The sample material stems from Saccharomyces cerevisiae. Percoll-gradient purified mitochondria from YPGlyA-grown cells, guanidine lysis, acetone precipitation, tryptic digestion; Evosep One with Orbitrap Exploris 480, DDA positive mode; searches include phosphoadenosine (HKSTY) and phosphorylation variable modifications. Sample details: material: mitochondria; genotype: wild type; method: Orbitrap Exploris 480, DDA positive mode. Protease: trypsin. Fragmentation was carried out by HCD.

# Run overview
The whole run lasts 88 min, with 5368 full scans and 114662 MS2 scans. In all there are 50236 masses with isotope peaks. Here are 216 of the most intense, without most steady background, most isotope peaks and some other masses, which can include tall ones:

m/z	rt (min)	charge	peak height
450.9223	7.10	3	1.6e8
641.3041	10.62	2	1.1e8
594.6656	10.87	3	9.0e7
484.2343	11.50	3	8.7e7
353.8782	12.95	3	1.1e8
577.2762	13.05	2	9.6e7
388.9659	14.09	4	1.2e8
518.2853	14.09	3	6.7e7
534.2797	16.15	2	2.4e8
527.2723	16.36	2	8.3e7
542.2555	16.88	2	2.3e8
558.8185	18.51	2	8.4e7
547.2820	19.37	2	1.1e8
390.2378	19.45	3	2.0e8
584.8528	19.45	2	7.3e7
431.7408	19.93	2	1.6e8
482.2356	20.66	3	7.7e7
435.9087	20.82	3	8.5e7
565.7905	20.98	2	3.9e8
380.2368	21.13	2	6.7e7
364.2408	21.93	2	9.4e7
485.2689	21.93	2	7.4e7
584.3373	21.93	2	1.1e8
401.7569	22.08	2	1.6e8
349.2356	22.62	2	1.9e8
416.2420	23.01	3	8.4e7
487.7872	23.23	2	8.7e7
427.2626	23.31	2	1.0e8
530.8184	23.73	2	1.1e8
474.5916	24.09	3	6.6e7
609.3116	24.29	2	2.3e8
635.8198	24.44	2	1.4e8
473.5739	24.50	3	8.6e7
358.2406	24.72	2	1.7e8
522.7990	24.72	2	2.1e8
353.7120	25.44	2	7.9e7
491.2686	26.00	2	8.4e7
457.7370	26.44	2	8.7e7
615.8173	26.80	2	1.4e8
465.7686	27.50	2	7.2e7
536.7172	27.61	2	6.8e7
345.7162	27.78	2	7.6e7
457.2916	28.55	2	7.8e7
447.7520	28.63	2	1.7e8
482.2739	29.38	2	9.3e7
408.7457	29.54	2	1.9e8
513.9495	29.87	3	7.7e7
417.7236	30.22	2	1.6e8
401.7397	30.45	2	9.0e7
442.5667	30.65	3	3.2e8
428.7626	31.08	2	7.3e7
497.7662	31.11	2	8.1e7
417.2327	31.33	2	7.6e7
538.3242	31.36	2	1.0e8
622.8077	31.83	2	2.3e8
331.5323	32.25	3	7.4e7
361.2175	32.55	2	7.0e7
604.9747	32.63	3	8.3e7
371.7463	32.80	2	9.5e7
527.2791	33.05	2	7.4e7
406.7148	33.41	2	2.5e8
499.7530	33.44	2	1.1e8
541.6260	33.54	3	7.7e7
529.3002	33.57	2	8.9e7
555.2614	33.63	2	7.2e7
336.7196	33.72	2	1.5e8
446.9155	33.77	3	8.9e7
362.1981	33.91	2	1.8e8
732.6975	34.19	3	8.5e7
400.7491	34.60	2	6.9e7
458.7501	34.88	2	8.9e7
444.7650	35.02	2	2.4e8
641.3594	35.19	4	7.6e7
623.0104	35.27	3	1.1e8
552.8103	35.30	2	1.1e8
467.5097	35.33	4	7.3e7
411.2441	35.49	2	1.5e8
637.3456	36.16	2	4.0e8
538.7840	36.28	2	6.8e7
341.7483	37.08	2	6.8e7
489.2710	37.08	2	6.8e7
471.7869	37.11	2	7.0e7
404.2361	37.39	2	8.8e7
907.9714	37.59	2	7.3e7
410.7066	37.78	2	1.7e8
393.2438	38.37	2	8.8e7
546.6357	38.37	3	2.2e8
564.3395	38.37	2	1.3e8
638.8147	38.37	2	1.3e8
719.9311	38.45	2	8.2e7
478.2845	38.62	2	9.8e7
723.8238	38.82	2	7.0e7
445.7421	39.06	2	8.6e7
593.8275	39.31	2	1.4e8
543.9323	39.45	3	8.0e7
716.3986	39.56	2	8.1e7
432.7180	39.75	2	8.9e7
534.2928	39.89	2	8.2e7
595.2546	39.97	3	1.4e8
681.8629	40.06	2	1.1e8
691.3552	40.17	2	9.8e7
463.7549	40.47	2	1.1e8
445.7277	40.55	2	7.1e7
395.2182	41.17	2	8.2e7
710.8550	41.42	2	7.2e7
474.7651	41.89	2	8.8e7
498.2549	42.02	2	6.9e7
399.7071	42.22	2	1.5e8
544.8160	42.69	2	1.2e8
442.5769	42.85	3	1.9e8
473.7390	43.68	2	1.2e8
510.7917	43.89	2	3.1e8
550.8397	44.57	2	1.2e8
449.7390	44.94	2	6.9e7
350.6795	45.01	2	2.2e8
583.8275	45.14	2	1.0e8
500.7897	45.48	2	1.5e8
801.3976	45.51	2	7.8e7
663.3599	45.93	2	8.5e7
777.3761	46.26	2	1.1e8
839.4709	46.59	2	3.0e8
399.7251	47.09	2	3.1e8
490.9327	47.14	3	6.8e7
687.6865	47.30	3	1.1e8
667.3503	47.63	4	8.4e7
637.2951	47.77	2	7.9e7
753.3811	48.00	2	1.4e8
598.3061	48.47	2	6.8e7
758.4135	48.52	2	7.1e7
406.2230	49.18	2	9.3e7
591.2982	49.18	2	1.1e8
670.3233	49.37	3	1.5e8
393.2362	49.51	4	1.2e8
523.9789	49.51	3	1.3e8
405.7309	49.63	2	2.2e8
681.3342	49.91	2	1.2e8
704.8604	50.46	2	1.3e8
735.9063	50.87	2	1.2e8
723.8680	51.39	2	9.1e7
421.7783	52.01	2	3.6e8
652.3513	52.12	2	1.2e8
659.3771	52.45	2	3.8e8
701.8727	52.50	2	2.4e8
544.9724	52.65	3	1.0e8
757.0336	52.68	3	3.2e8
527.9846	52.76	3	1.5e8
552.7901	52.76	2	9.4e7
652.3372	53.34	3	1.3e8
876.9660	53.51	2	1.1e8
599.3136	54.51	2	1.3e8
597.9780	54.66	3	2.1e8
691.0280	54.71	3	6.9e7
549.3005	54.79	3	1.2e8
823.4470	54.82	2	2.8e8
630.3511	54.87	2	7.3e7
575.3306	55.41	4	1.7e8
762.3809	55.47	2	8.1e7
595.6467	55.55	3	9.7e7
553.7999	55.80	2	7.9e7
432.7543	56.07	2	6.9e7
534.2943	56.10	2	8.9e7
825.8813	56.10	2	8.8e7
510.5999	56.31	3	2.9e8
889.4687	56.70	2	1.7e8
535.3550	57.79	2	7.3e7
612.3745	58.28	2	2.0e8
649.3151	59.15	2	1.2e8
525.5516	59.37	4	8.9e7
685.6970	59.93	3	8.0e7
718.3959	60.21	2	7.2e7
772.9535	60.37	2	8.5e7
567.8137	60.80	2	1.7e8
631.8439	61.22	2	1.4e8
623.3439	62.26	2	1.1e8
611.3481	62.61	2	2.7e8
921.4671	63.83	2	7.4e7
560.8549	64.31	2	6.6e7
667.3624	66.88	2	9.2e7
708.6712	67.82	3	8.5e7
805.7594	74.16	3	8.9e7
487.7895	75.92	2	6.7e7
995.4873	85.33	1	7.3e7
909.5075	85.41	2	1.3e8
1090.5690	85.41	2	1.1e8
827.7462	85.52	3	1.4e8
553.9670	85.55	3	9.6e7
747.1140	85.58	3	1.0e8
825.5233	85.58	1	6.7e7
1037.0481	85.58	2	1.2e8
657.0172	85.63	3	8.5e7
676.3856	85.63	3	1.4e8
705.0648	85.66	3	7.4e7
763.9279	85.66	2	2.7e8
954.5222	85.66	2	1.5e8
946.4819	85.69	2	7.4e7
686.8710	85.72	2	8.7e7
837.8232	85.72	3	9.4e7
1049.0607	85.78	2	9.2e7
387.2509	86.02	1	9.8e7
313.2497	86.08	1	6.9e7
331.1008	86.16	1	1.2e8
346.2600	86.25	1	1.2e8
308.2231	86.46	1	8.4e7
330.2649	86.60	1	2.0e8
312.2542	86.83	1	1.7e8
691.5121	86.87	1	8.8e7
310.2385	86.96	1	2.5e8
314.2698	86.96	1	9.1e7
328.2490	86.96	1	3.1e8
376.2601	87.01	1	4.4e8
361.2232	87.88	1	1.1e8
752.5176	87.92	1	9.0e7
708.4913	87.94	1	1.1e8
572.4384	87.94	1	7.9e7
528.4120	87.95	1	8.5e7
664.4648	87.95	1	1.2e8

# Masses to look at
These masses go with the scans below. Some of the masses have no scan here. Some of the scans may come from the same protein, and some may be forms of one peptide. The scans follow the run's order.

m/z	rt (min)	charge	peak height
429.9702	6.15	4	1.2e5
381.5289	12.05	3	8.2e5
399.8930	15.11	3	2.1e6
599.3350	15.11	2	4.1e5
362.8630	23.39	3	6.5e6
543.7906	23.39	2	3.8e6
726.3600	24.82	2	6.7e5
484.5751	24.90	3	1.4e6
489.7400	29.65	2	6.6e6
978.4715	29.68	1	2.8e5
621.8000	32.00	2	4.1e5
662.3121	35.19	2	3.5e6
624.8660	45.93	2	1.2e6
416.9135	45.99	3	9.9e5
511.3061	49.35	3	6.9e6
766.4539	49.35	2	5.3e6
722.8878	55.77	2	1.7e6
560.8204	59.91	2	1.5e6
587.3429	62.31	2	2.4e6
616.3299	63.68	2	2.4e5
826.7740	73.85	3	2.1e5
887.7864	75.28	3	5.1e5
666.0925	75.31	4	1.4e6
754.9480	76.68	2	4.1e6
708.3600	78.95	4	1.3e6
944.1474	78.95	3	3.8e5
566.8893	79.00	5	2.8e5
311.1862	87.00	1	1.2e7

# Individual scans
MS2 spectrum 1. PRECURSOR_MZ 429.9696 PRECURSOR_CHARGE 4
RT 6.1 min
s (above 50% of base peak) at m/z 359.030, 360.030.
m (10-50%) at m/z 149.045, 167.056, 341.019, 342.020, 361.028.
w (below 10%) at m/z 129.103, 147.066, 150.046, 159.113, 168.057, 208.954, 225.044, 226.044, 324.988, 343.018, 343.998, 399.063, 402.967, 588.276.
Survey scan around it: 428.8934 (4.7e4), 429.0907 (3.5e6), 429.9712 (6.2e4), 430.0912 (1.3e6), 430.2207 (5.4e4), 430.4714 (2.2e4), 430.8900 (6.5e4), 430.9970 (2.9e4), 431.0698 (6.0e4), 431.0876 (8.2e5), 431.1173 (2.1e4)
Putative IDs: {"SVLKNPDSQSQDKDR": "60%"}
Protein: Altered inheritance of mitochondria protein 46, mitochondrial (AIM46, P38885), if the peptide is right
Matched peaks:
a2: 159.113
y10^2+: 588.276

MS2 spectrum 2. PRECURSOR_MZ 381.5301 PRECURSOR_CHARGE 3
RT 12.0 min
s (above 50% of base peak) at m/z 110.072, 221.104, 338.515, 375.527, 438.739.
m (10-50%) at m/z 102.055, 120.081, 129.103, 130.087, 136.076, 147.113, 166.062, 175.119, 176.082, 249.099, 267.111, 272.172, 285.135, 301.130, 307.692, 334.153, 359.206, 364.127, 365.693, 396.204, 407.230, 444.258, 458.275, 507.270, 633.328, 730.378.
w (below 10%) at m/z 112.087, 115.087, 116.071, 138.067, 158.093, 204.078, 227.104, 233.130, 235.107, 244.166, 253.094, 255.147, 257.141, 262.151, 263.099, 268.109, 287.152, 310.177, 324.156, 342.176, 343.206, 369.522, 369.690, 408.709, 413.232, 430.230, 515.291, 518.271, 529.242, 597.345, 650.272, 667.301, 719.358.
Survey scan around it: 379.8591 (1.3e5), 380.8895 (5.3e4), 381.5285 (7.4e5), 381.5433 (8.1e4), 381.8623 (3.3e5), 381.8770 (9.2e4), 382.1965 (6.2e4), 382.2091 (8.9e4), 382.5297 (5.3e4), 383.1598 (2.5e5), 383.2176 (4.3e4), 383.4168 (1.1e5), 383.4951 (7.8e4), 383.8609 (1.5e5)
Putative IDs: {"EHDFRVPSR": "99%"}
Protein: Hexaprenyl pyrophosphate synthase, mitochondrial (COQ1, P18900)
Matched peaks:
a1: 102.055
imm. H: 110.072
imm. R-NH3: 112.087
imm. F: 120.081
y1-NH3: 158.093
y1: 175.119
b2-H2O: 249.099
HD internal: 253.094
y2: 262.151
b2: 267.111
y5^2+: 307.692
b5-H2O^2+: 334.153
y8^3+: 338.515
y3-NH3: 342.176
y3: 359.206
b3-H2O: 364.127
parent-H2O^3+: 375.527
y7-NH3^2+: 430.230
y7^2+: 438.739
y4: 458.275
y8^2+: 507.270
DFRV internal: 518.271
y5-NH3: 597.345
b5-H2O: 667.301

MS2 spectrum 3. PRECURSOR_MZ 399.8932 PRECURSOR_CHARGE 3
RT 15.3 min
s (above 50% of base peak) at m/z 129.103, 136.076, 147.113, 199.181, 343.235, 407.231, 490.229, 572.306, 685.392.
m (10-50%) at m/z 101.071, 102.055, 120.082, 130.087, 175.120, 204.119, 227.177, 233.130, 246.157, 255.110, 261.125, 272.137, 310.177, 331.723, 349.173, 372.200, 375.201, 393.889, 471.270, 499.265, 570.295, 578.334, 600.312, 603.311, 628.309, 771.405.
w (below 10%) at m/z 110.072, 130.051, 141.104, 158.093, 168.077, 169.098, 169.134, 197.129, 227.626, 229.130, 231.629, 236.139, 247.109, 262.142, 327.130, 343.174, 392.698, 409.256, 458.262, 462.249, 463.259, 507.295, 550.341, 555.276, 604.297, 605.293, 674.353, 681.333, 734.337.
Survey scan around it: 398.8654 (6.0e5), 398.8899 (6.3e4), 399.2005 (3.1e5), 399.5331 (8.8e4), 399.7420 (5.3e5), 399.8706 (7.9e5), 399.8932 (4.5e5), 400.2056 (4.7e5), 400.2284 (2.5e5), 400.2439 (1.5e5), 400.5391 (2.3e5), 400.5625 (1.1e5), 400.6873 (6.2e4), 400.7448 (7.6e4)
Putative IDs: {"QGIKPALDEAR": "99%"}
Protein: Mitochondrial distribution and morphology protein 35 (MDM35, O60200)
Matched peaks:
a1: 101.071
imm. E: 102.055
a2: 158.093
b2-H2O: 168.077
y1: 175.120
y2-NH3: 229.130
y2: 246.157
y3: 375.201
parent-H2O^3+: 393.889
b4-H2O: 409.256
y4: 490.229
b5-NH3: 507.295
b6-NH3: 578.334
y5: 603.311
y6: 674.353
y7: 771.405
Likely co-fragmented peptide: DRQVEYPYK [z=3] - y1 147.113, b2 272.137, y2 310.177, y3 407.231, b4 499.265, y4 570.295, b5 628.309

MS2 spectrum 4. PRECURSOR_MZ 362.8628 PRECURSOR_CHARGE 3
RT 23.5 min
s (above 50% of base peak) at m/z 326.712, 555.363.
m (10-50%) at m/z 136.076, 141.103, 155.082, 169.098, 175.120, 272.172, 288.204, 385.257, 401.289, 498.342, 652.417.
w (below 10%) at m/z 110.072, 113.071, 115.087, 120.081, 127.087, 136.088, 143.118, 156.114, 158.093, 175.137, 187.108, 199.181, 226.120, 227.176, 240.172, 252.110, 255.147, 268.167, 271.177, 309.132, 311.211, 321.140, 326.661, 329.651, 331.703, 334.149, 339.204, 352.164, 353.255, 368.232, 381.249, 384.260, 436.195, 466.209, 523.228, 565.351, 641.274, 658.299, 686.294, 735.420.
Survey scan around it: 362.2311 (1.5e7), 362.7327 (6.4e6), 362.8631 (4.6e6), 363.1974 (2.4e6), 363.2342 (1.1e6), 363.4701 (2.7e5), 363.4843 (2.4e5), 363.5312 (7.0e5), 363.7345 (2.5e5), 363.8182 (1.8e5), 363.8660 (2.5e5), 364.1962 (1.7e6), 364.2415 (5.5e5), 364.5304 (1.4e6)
Putative IDs: {"DVHNGYILR": "99%"}
Protein: Cytochrome b mRNA maturase bI2 (BI2, P03873) (or a close relative)
Matched peaks:
imm. H: 110.072
imm. Y: 136.076
y1-NH3: 158.093
y1: 175.120
a2: 187.108
y2-NH3: 271.177
y2: 288.204
b3-H2O: 334.149
b3: 352.164
y3-NH3: 384.260
y3: 401.289
b4: 466.209
b5: 523.228
a6: 658.299
b6: 686.294
y6: 735.420

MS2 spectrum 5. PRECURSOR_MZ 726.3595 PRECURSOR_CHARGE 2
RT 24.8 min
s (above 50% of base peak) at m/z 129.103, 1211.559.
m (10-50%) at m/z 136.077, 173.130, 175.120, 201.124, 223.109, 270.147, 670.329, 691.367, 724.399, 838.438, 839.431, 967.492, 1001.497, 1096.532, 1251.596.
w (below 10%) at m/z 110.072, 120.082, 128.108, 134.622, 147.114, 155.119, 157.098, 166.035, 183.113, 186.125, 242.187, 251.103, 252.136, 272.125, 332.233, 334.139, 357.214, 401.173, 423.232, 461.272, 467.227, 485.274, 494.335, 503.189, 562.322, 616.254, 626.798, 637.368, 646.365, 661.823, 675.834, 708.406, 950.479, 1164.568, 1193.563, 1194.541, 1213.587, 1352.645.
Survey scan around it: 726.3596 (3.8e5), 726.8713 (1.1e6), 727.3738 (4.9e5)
Putative IDs: {"VTSYYFETEGKK": "99%"}
Protein: Hexaprenyl pyrophosphate synthase, mitochondrial (COQ1, P18900)
Matched peaks:
imm. F: 120.082
y1-H2O: 129.103
imm. Y: 136.077
y1: 147.114
a2: 173.130
b2-H2O: 183.113
b2: 201.124
b3-H2O: 270.147
y3: 332.233
y4: 461.272
y5: 562.322
y6: 691.367
y7: 838.438
y8: 1001.497
y9: 1164.568
y10: 1251.596
y11: 1352.645

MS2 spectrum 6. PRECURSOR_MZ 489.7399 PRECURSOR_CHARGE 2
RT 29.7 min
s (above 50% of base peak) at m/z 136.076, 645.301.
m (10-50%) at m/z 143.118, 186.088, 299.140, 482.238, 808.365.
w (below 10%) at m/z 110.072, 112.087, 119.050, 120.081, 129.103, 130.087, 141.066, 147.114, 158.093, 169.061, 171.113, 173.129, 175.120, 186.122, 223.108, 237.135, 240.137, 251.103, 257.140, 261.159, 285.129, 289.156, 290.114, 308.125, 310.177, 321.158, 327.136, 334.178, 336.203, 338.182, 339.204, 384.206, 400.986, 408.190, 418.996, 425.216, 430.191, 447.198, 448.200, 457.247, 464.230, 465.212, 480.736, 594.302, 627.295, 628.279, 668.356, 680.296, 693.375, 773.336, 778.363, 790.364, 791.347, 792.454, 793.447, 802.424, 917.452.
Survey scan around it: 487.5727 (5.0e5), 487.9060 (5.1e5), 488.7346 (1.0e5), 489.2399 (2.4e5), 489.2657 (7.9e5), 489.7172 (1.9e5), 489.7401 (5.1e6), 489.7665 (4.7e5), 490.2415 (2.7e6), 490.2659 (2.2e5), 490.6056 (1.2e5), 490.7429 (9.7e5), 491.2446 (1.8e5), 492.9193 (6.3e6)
Putative IDs: {"GLYYGSYR": "99%"}
Protein: Cytochrome b mRNA maturase bI2 (BI2, P03873) (or a close relative)
Matched peaks:
imm. R-NH3: 112.087
imm. Y: 136.076
a2: 143.118
y1-NH3: 158.093
b2: 171.113
y1: 175.120
SY-CO internal: 223.108
SY internal: 251.103
YGS-H2O internal: 290.114
YY-CO internal: 299.140
YGS internal: 308.125
y2-NH3: 321.158
YY internal: 327.136
b3: 334.178
y2: 338.182
y3-NH3: 408.190
y3: 425.216
y4-H2O: 464.230
y4-NH3: 465.212
parent-H2O^2+: 480.736
y4: 482.238
y5-H2O: 627.295
y5-NH3: 628.279
y5: 645.301
y6: 808.365

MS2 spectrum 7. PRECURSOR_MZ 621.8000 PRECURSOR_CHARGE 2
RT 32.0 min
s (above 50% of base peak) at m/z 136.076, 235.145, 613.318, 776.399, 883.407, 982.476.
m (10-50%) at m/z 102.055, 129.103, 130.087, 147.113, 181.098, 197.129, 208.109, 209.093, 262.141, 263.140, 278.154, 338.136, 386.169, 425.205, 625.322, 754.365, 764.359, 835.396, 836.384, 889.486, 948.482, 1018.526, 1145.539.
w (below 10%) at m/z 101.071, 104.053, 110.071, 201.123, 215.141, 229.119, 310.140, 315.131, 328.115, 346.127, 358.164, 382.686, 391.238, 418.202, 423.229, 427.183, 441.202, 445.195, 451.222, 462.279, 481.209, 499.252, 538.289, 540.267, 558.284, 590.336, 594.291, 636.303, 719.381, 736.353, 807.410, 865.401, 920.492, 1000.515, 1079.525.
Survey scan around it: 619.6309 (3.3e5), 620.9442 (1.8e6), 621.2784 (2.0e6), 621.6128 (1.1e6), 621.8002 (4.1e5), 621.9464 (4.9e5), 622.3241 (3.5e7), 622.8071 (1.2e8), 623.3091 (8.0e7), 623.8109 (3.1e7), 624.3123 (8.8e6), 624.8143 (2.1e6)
Putative IDs: {"YMINLNMTN[+0.9840]K": "90%", "YMIN[+0.9840]LNMTNK": "5%"}
The doubt is over which residue is modified.
Protein: Cytochrome b mRNA maturase bI2 (BI2, P03873)
Matched peaks, taking the likeliest candidate:
imm. M: 104.053
y1-H2O: 129.103
y1-NH3: 130.087
imm. Y: 136.076
y1: 147.113
y2: 262.141
y7^2+: 418.202
y9^2+: 540.267
y7: 835.396
y8: 948.482
y9: 1079.525

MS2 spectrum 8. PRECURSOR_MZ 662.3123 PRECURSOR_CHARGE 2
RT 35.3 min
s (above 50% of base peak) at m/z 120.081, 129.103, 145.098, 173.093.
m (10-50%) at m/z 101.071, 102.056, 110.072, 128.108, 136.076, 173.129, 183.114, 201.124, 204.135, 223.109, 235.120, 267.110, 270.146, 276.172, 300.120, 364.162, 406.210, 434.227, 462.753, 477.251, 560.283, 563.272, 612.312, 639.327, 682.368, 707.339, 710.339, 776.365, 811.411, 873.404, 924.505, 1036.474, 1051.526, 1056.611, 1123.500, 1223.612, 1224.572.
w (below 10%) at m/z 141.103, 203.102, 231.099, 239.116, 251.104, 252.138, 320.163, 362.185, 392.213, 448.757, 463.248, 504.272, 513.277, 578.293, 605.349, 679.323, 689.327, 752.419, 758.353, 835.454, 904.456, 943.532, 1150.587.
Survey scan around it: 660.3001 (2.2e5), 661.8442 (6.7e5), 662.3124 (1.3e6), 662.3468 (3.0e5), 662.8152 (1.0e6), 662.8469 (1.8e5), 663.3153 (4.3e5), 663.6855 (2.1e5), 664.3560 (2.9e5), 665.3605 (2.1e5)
Compared with scan 5, the neutral mass is about 128.09 Da lighter. Shared peaks include scan 5's b2. Shifted by that mass: that scan's y3 to 204.135 (y2 here), y5 to 434.227 (y4 here), y6 to 563.272 (y5 here), y7 to 710.339 (y6 here), y8 to 873.404 (y7 here).
Putative IDs: {"VTSYYFETEGK": "99%"}
Protein: Hexaprenyl pyrophosphate synthase, mitochondrial (COQ1, P18900)
Matched peaks:
imm. E: 102.056
imm. F: 120.081
y1-H2O: 129.103
imm. Y: 136.076
a2: 173.129
b2-H2O: 183.114
b2: 201.124
y2: 204.135
b3-H2O: 270.146
y4: 434.227
y5: 563.272
y6: 710.339
y7: 873.404
y8: 1036.474
y9: 1123.500

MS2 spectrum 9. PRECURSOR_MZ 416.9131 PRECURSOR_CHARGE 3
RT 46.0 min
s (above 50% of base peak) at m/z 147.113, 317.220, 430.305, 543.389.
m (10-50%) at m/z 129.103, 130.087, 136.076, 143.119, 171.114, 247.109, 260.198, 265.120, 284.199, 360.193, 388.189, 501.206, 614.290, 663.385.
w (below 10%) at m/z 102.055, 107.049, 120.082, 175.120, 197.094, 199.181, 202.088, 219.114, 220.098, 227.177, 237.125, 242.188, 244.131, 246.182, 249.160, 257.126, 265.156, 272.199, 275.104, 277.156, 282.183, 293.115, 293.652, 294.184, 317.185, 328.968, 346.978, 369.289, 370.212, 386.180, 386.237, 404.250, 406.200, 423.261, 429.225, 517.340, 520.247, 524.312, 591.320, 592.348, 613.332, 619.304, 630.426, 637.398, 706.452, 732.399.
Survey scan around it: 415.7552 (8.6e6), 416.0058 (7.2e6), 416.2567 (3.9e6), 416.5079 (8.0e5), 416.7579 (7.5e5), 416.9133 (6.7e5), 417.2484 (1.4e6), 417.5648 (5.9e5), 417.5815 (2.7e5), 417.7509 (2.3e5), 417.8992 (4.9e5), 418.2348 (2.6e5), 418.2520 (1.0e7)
Putative IDs: {"KDEFVILGTVK": "90%"}
Protein: Altered inheritance of mitochondria protein 46, mitochondrial (AIM46, P38885)
Matched peaks:
imm. E: 102.055
imm. F: 120.082
y1-H2O: 129.103
y1-NH3: 130.087
y1: 147.113
b2: 244.131
y2: 246.182
y4-H2O: 386.237
y4: 404.250
y5: 517.340
b4: 520.247
a5: 591.320
b5: 619.304
y6: 630.426
b6: 732.399

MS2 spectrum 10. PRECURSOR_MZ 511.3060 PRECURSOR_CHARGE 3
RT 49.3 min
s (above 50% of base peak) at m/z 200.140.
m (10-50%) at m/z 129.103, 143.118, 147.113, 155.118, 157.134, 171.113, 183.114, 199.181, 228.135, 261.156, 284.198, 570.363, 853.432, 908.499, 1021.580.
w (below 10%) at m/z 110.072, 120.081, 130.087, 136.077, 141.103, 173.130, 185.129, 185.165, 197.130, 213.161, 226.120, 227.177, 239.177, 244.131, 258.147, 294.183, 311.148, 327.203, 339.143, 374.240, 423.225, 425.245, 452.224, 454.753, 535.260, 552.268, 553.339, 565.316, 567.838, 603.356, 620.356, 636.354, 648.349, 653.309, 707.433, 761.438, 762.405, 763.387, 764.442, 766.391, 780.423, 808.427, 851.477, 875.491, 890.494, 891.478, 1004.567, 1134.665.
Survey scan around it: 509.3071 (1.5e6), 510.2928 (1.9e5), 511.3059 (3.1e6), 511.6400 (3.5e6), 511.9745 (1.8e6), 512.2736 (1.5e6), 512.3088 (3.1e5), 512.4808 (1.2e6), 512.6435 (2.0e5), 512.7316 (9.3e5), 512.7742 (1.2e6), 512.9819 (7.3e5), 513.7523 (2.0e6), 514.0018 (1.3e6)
Putative IDs: {"NIVALIGSGHPVLNK": "99%"}
Protein: Hexaprenyl pyrophosphate synthase, mitochondrial (COQ1, P18900)
Matched peaks:
imm. H: 110.072
y1-H2O: 129.103
y1-NH3: 130.087
VA-CO internal: 143.118
y1: 147.113
AL-CO internal: 157.134
VA internal: 171.113
AL internal: 185.129
IV-CO internal: 185.165
PV internal: 197.130
LI-CO internal: 199.181
a2: 200.140
IV internal: 213.161
LI internal: 227.177
b2: 228.135
y2-NH3: 244.131
IGS internal: 258.147
y2: 261.156
IVA internal: 284.198
b3: 327.203
GSGH internal: 339.143
y3: 374.240
y9^2+: 454.753
y5-NH3: 553.339
y11^2+: 567.838
y5: 570.363
y12^2+: 603.356
y7: 764.442
y8: 851.477
y9-H2O: 890.494
y9-NH3: 891.478
y9: 908.499
y10: 1021.580
y11: 1134.665

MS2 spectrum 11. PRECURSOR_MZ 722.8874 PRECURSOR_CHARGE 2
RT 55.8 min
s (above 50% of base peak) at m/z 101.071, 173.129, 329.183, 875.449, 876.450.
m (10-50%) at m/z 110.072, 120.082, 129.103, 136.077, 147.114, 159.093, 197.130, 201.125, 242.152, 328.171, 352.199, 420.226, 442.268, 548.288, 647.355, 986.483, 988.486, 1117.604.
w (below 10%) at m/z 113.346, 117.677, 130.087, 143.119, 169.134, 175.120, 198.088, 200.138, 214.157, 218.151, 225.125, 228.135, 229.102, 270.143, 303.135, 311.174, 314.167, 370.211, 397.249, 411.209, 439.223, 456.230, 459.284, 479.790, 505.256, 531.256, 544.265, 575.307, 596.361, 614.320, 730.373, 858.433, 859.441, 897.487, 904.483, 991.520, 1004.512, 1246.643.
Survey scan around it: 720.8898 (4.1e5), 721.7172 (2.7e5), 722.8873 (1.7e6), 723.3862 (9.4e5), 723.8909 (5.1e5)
Putative IDs: {"SLQLQPMVQSWK": "99%"}
Protein: MIOREX complex component 9 (MRX9, Q07349)
Matched peaks:
imm. Q: 101.071
y1-H2O: 129.103
y1-NH3: 130.087
y1: 147.114
imm. W: 159.093
a2: 173.129
b2: 201.125
LQ-CO internal: 214.157
VQ internal: 228.135
PM internal: 229.102
LQ internal: 242.152
b3-H2O: 311.174
PMV internal: 328.171
b3: 329.183
QLQ internal: 370.211
y3: 420.226
b4: 442.268
QPMV internal: 456.230
y4-NH3: 531.256
y4: 548.288
y10-NH3^2+: 614.320
y5: 647.355
y7: 875.449
b8: 897.487
y8-NH3: 986.483

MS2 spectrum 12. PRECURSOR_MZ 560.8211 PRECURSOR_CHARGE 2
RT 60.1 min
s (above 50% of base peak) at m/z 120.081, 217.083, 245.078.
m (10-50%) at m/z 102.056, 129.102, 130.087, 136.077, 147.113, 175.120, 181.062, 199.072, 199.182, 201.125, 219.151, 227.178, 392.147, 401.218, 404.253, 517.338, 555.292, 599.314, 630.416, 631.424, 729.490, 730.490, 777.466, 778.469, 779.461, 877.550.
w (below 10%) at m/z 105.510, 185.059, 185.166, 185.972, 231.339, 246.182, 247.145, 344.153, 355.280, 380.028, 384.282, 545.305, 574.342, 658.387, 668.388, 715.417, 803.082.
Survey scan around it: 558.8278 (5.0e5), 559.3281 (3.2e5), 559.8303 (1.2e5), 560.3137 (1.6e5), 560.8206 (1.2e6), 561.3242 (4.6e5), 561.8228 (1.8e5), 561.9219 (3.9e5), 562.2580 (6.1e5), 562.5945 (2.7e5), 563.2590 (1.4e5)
Against scan 9, the neutral mass is about 128.09 Da lighter. Shared peaks include scan 9's y1, y2, y4, y5 and y6. Shifted by that mass: scan 9's b4 to 392.147 (b3 here).
Putative IDs: {"DEFVILGTVK": "99%"}
Protein: Altered inheritance of mitochondria protein 46, mitochondrial (AIM46, P38885)
Matched peaks:
imm. E: 102.056
imm. F: 120.081
y1-H2O: 129.102
y1-NH3: 130.087
y1: 147.113
IL-CO internal: 199.182
TV internal: 201.125
a2: 217.083
FV-CO internal: 219.151
IL internal: 227.178
b2: 245.078
y2: 246.182
FV internal: 247.145
b3: 392.147
y4: 404.253
y5: 517.338
y6: 630.416
y7: 729.490

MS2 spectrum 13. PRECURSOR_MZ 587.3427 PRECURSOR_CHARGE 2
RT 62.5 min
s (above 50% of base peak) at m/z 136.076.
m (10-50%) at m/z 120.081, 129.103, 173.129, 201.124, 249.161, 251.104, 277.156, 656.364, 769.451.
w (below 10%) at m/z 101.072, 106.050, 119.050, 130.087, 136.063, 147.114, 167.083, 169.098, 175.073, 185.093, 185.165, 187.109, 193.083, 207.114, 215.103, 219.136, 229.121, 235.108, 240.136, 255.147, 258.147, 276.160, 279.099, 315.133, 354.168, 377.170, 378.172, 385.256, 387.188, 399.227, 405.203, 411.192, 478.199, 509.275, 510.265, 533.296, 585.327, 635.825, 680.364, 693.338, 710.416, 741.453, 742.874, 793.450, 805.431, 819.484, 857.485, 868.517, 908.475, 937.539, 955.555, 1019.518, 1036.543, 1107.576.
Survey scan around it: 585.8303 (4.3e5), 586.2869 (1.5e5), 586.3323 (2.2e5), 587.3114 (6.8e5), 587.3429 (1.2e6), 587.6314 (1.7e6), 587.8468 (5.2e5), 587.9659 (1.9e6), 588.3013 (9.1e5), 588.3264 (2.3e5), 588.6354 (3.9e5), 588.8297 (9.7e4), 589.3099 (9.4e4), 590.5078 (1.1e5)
Putative IDs: {"KEVIDALVSLS": "99%"}
Protein: Altered inheritance of mitochondria protein 46, mitochondrial (AIM46, P38885)
Matched peaks:
y1: 106.050
y2-H2O: 201.124
y2: 219.136
b2-H2O: 240.136
b2: 258.147
b5: 585.327
b6: 656.364
a7: 741.453
b7: 769.451
b8: 868.517
b9-H2O: 937.539
b9: 955.555
Likely co-fragmented peptide: YLVDYAQDLFKEEK [z=3] - y1 147.114, b2 277.156, y3 405.203, y4 533.296, y5 680.364, y6 793.450, y7 908.475, y8 1036.543, y9 1107.576

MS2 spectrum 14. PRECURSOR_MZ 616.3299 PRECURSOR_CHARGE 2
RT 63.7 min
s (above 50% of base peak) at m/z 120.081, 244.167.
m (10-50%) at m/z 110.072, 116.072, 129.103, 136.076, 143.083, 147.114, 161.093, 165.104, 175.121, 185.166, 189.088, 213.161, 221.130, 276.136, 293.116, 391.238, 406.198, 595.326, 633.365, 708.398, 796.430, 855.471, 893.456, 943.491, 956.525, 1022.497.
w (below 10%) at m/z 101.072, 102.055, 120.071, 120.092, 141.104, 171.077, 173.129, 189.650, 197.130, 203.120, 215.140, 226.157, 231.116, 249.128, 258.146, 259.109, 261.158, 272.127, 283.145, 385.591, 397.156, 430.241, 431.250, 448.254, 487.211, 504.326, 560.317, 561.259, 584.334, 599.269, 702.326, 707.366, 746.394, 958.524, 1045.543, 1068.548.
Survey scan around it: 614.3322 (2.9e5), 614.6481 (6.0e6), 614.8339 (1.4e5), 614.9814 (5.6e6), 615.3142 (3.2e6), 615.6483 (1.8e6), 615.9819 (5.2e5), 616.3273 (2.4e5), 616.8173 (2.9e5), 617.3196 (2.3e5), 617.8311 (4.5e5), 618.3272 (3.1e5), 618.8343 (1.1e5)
Putative IDs: {"FQTFIFSSVR": "99%"}
Protein: MIOREX complex component 9 (MRX9, Q07349)
Matched peaks:
imm. Q: 101.072
imm. F: 120.081
y1: 175.121
b2-NH3: 259.109
b2: 276.136
y4-H2O: 430.241
y4: 448.254
y5: 595.326
y6: 708.398
y7: 855.471
y8: 956.525

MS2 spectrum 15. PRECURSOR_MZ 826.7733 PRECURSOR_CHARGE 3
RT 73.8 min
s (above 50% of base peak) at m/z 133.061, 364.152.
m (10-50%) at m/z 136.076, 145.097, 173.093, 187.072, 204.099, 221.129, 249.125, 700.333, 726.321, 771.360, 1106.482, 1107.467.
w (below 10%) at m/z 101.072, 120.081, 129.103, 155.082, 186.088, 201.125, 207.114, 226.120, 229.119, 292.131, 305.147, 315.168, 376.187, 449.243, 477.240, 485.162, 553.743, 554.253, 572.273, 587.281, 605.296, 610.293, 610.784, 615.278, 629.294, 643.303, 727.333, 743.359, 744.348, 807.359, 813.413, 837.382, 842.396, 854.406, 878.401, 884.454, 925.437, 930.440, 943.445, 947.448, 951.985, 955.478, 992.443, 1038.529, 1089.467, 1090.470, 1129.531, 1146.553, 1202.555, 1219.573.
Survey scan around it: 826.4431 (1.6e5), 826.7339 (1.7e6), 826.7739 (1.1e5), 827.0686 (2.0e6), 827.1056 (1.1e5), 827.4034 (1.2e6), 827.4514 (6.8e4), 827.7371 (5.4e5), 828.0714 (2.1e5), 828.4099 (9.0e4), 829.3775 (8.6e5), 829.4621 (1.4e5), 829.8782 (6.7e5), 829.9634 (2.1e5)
Putative IDs: {"AYGLGIYVAAEDKHLVSEVLDSK selected as M+1": "40%"}
Protein: Altered inheritance of mitochondria protein 46, mitochondrial (AIM46, P38885), if the peptide is right
Matched peaks:
y1-H2O: 129.103
imm. Y: 136.076
a2: 207.114
b3: 292.131
y17^2+: 951.985

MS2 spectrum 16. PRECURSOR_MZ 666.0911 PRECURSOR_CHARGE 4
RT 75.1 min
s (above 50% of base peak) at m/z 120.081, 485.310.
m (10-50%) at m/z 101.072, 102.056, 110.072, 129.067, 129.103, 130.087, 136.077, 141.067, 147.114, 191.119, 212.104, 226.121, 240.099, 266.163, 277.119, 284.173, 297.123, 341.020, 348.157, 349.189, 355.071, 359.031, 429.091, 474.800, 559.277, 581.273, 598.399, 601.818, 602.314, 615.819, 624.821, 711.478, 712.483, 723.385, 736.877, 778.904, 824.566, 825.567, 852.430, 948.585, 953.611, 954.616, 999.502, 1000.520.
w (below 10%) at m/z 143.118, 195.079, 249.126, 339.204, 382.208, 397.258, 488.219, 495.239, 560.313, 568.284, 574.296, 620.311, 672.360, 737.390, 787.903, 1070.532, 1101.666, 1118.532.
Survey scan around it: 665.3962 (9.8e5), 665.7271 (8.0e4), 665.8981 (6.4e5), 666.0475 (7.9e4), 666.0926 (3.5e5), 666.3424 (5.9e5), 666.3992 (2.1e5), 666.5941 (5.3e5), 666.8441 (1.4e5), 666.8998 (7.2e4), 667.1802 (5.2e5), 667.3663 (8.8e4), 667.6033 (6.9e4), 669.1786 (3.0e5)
Putative IDs: {"QQGLQLSHDQIIETAFEYYIHK": "90%"}
Protein: Hexaprenyl pyrophosphate synthase, mitochondrial (COQ1, P18900)
Matched peaks:
a1: 101.072
imm. E: 102.056
imm. H: 110.072
imm. F: 120.081
y1-H2O: 129.103
y1-NH3: 130.087
imm. Y: 136.077
y1: 147.114
b2-NH3: 240.099
y2-H2O: 266.163
y2: 284.173
b3-NH3: 297.123
AFE internal: 348.157
y3: 397.258
b9-H2O^2+: 495.239
b10-H2O^2+: 559.277
y4: 560.313
b10^2+: 568.284
b11-H2O^2+: 615.819
b11^2+: 624.821
b12-H2O^2+: 672.360
y5: 723.385
b13-H2O^2+: 736.877
b7-H2O: 737.390
b14-NH3^2+: 787.903
y6: 852.430
y7: 999.502
y8: 1070.532
b10-NH3: 1118.532

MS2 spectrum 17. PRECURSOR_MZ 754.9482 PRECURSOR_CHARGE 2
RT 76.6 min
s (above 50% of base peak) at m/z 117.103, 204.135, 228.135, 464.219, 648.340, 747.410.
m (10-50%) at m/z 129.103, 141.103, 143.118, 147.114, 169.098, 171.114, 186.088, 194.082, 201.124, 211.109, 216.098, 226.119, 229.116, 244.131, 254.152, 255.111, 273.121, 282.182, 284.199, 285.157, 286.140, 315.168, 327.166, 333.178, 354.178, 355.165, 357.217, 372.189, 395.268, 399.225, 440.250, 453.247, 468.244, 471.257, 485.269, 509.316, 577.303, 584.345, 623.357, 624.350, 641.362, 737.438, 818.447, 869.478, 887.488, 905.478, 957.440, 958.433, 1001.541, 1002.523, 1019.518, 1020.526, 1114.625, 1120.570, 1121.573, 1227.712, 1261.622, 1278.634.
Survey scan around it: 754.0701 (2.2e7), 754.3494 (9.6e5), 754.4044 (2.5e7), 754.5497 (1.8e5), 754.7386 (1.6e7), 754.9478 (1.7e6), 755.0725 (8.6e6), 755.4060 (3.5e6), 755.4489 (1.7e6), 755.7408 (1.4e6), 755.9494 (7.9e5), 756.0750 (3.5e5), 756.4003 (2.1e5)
Putative IDs: {"APILINNLLDSGIR": "90%"}
Protein: Altered inheritance of mitochondria protein 46, mitochondrial (AIM46, P38885)
Matched peaks:
a2: 141.103
b2: 169.098
b3: 282.182
b4: 395.268
y9: 1001.541
y10: 1114.625
y11: 1227.712

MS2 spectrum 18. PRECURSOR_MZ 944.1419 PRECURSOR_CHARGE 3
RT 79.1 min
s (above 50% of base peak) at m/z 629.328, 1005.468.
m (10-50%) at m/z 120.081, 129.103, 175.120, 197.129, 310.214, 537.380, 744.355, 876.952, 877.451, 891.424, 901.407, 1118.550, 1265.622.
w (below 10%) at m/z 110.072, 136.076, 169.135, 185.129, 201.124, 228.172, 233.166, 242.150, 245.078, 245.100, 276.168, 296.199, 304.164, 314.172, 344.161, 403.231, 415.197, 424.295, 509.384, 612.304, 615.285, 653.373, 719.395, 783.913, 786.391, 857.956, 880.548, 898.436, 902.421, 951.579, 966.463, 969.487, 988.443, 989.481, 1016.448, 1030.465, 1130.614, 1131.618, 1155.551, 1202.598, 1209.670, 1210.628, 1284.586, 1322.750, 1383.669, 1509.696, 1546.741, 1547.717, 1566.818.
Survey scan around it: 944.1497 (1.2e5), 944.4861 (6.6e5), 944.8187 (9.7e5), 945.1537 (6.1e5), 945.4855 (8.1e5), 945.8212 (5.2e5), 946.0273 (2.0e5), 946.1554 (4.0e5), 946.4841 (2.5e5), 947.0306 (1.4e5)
Putative IDs: {"LAEIVEMIHTASLLHDDVIDHSDTR": "90%"}
Protein: Hexaprenyl pyrophosphate synthase, mitochondrial (COQ1, P18900)
Matched peaks:
imm. H: 110.072
y1: 175.120
b2: 185.129
y2: 276.168
b3: 314.172
y5: 615.285
y17^2+: 966.463
y21^2+: 1202.598

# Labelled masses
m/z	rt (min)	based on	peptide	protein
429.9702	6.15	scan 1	SVLKNPDSQSQDKDR (uncertain)	AIM46, if the peptide is right
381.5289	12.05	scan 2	EHDFRVPSR	COQ1
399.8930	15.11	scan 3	QGIKPALDEAR	MDM35
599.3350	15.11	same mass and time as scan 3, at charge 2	QGIKPALDEAR	MDM35
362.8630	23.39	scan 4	DVHNGYILR	BI2 (or a close relative)
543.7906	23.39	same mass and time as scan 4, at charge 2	DVHNGYILR	BI2 (or a close relative)
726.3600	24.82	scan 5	VTSYYFETEGKK	COQ1
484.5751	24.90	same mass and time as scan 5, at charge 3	VTSYYFETEGKK	COQ1
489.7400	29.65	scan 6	GLYYGSYR	BI2 (or a close relative)
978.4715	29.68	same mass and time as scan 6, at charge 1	GLYYGSYR	BI2 (or a close relative)
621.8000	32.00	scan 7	YMINLNMTN[+0.9840]K (site uncertain)	BI2
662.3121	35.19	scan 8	VTSYYFETEGK	COQ1
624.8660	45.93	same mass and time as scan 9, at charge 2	KDEFVILGTVK	AIM46
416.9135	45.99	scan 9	KDEFVILGTVK	AIM46
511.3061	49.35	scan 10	NIVALIGSGHPVLNK	COQ1
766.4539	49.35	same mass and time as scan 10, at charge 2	NIVALIGSGHPVLNK	COQ1
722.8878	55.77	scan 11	SLQLQPMVQSWK	MRX9
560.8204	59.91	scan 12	DEFVILGTVK	AIM46
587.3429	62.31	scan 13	KEVIDALVSLS	AIM46
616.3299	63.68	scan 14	FQTFIFSSVR	MRX9
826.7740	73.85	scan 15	AYGLGIYVAAEDKHLVSEVLDSK selected as M+1 (only a guess)	AIM46, if the peptide is right
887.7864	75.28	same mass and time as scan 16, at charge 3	QQGLQLSHDQIIETAFEYYIHK	COQ1
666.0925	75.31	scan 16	QQGLQLSHDQIIETAFEYYIHK	COQ1
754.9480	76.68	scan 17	APILINNLLDSGIR	AIM46
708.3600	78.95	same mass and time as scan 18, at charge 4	LAEIVEMIHTASLLHDDVIDHSDTR	COQ1
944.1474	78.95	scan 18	LAEIVEMIHTASLLHDDVIDHSDTR	COQ1
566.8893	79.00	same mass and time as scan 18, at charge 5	LAEIVEMIHTASLLHDDVIDHSDTR	COQ1
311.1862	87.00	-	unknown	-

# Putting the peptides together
- Scans 2, 5, 8, 10, 16 and 18: 6 peptides of Hexaprenyl pyrophosphate synthase, mitochondrial (COQ1, P18900). These scans cover residues 59-85, 178-202 and 289-319 of its 473 residues.
- Scans 4, 6 and 7: 3 peptides of Cytochrome b mRNA maturase bI2 (BI2, P03873). These scans cover residues 71-79, 100-107 and 199-208 of its 423 residues. 2 of the peptides could also come from a close relative.
- Scans 9, 12, 13 and 17: 4 peptides of Altered inheritance of mitochondria protein 46, mitochondrial (AIM46, P38885). These scans cover residues 171-184, 265-275 and 300-310 of its 310 residues. Scans 1 and 15 may belong here too.
- Scans 11 and 14: 2 peptides of MIOREX complex component 9 (MRX9, Q07349). These scans cover residues 202-213 and 295-304 of its 420 residues.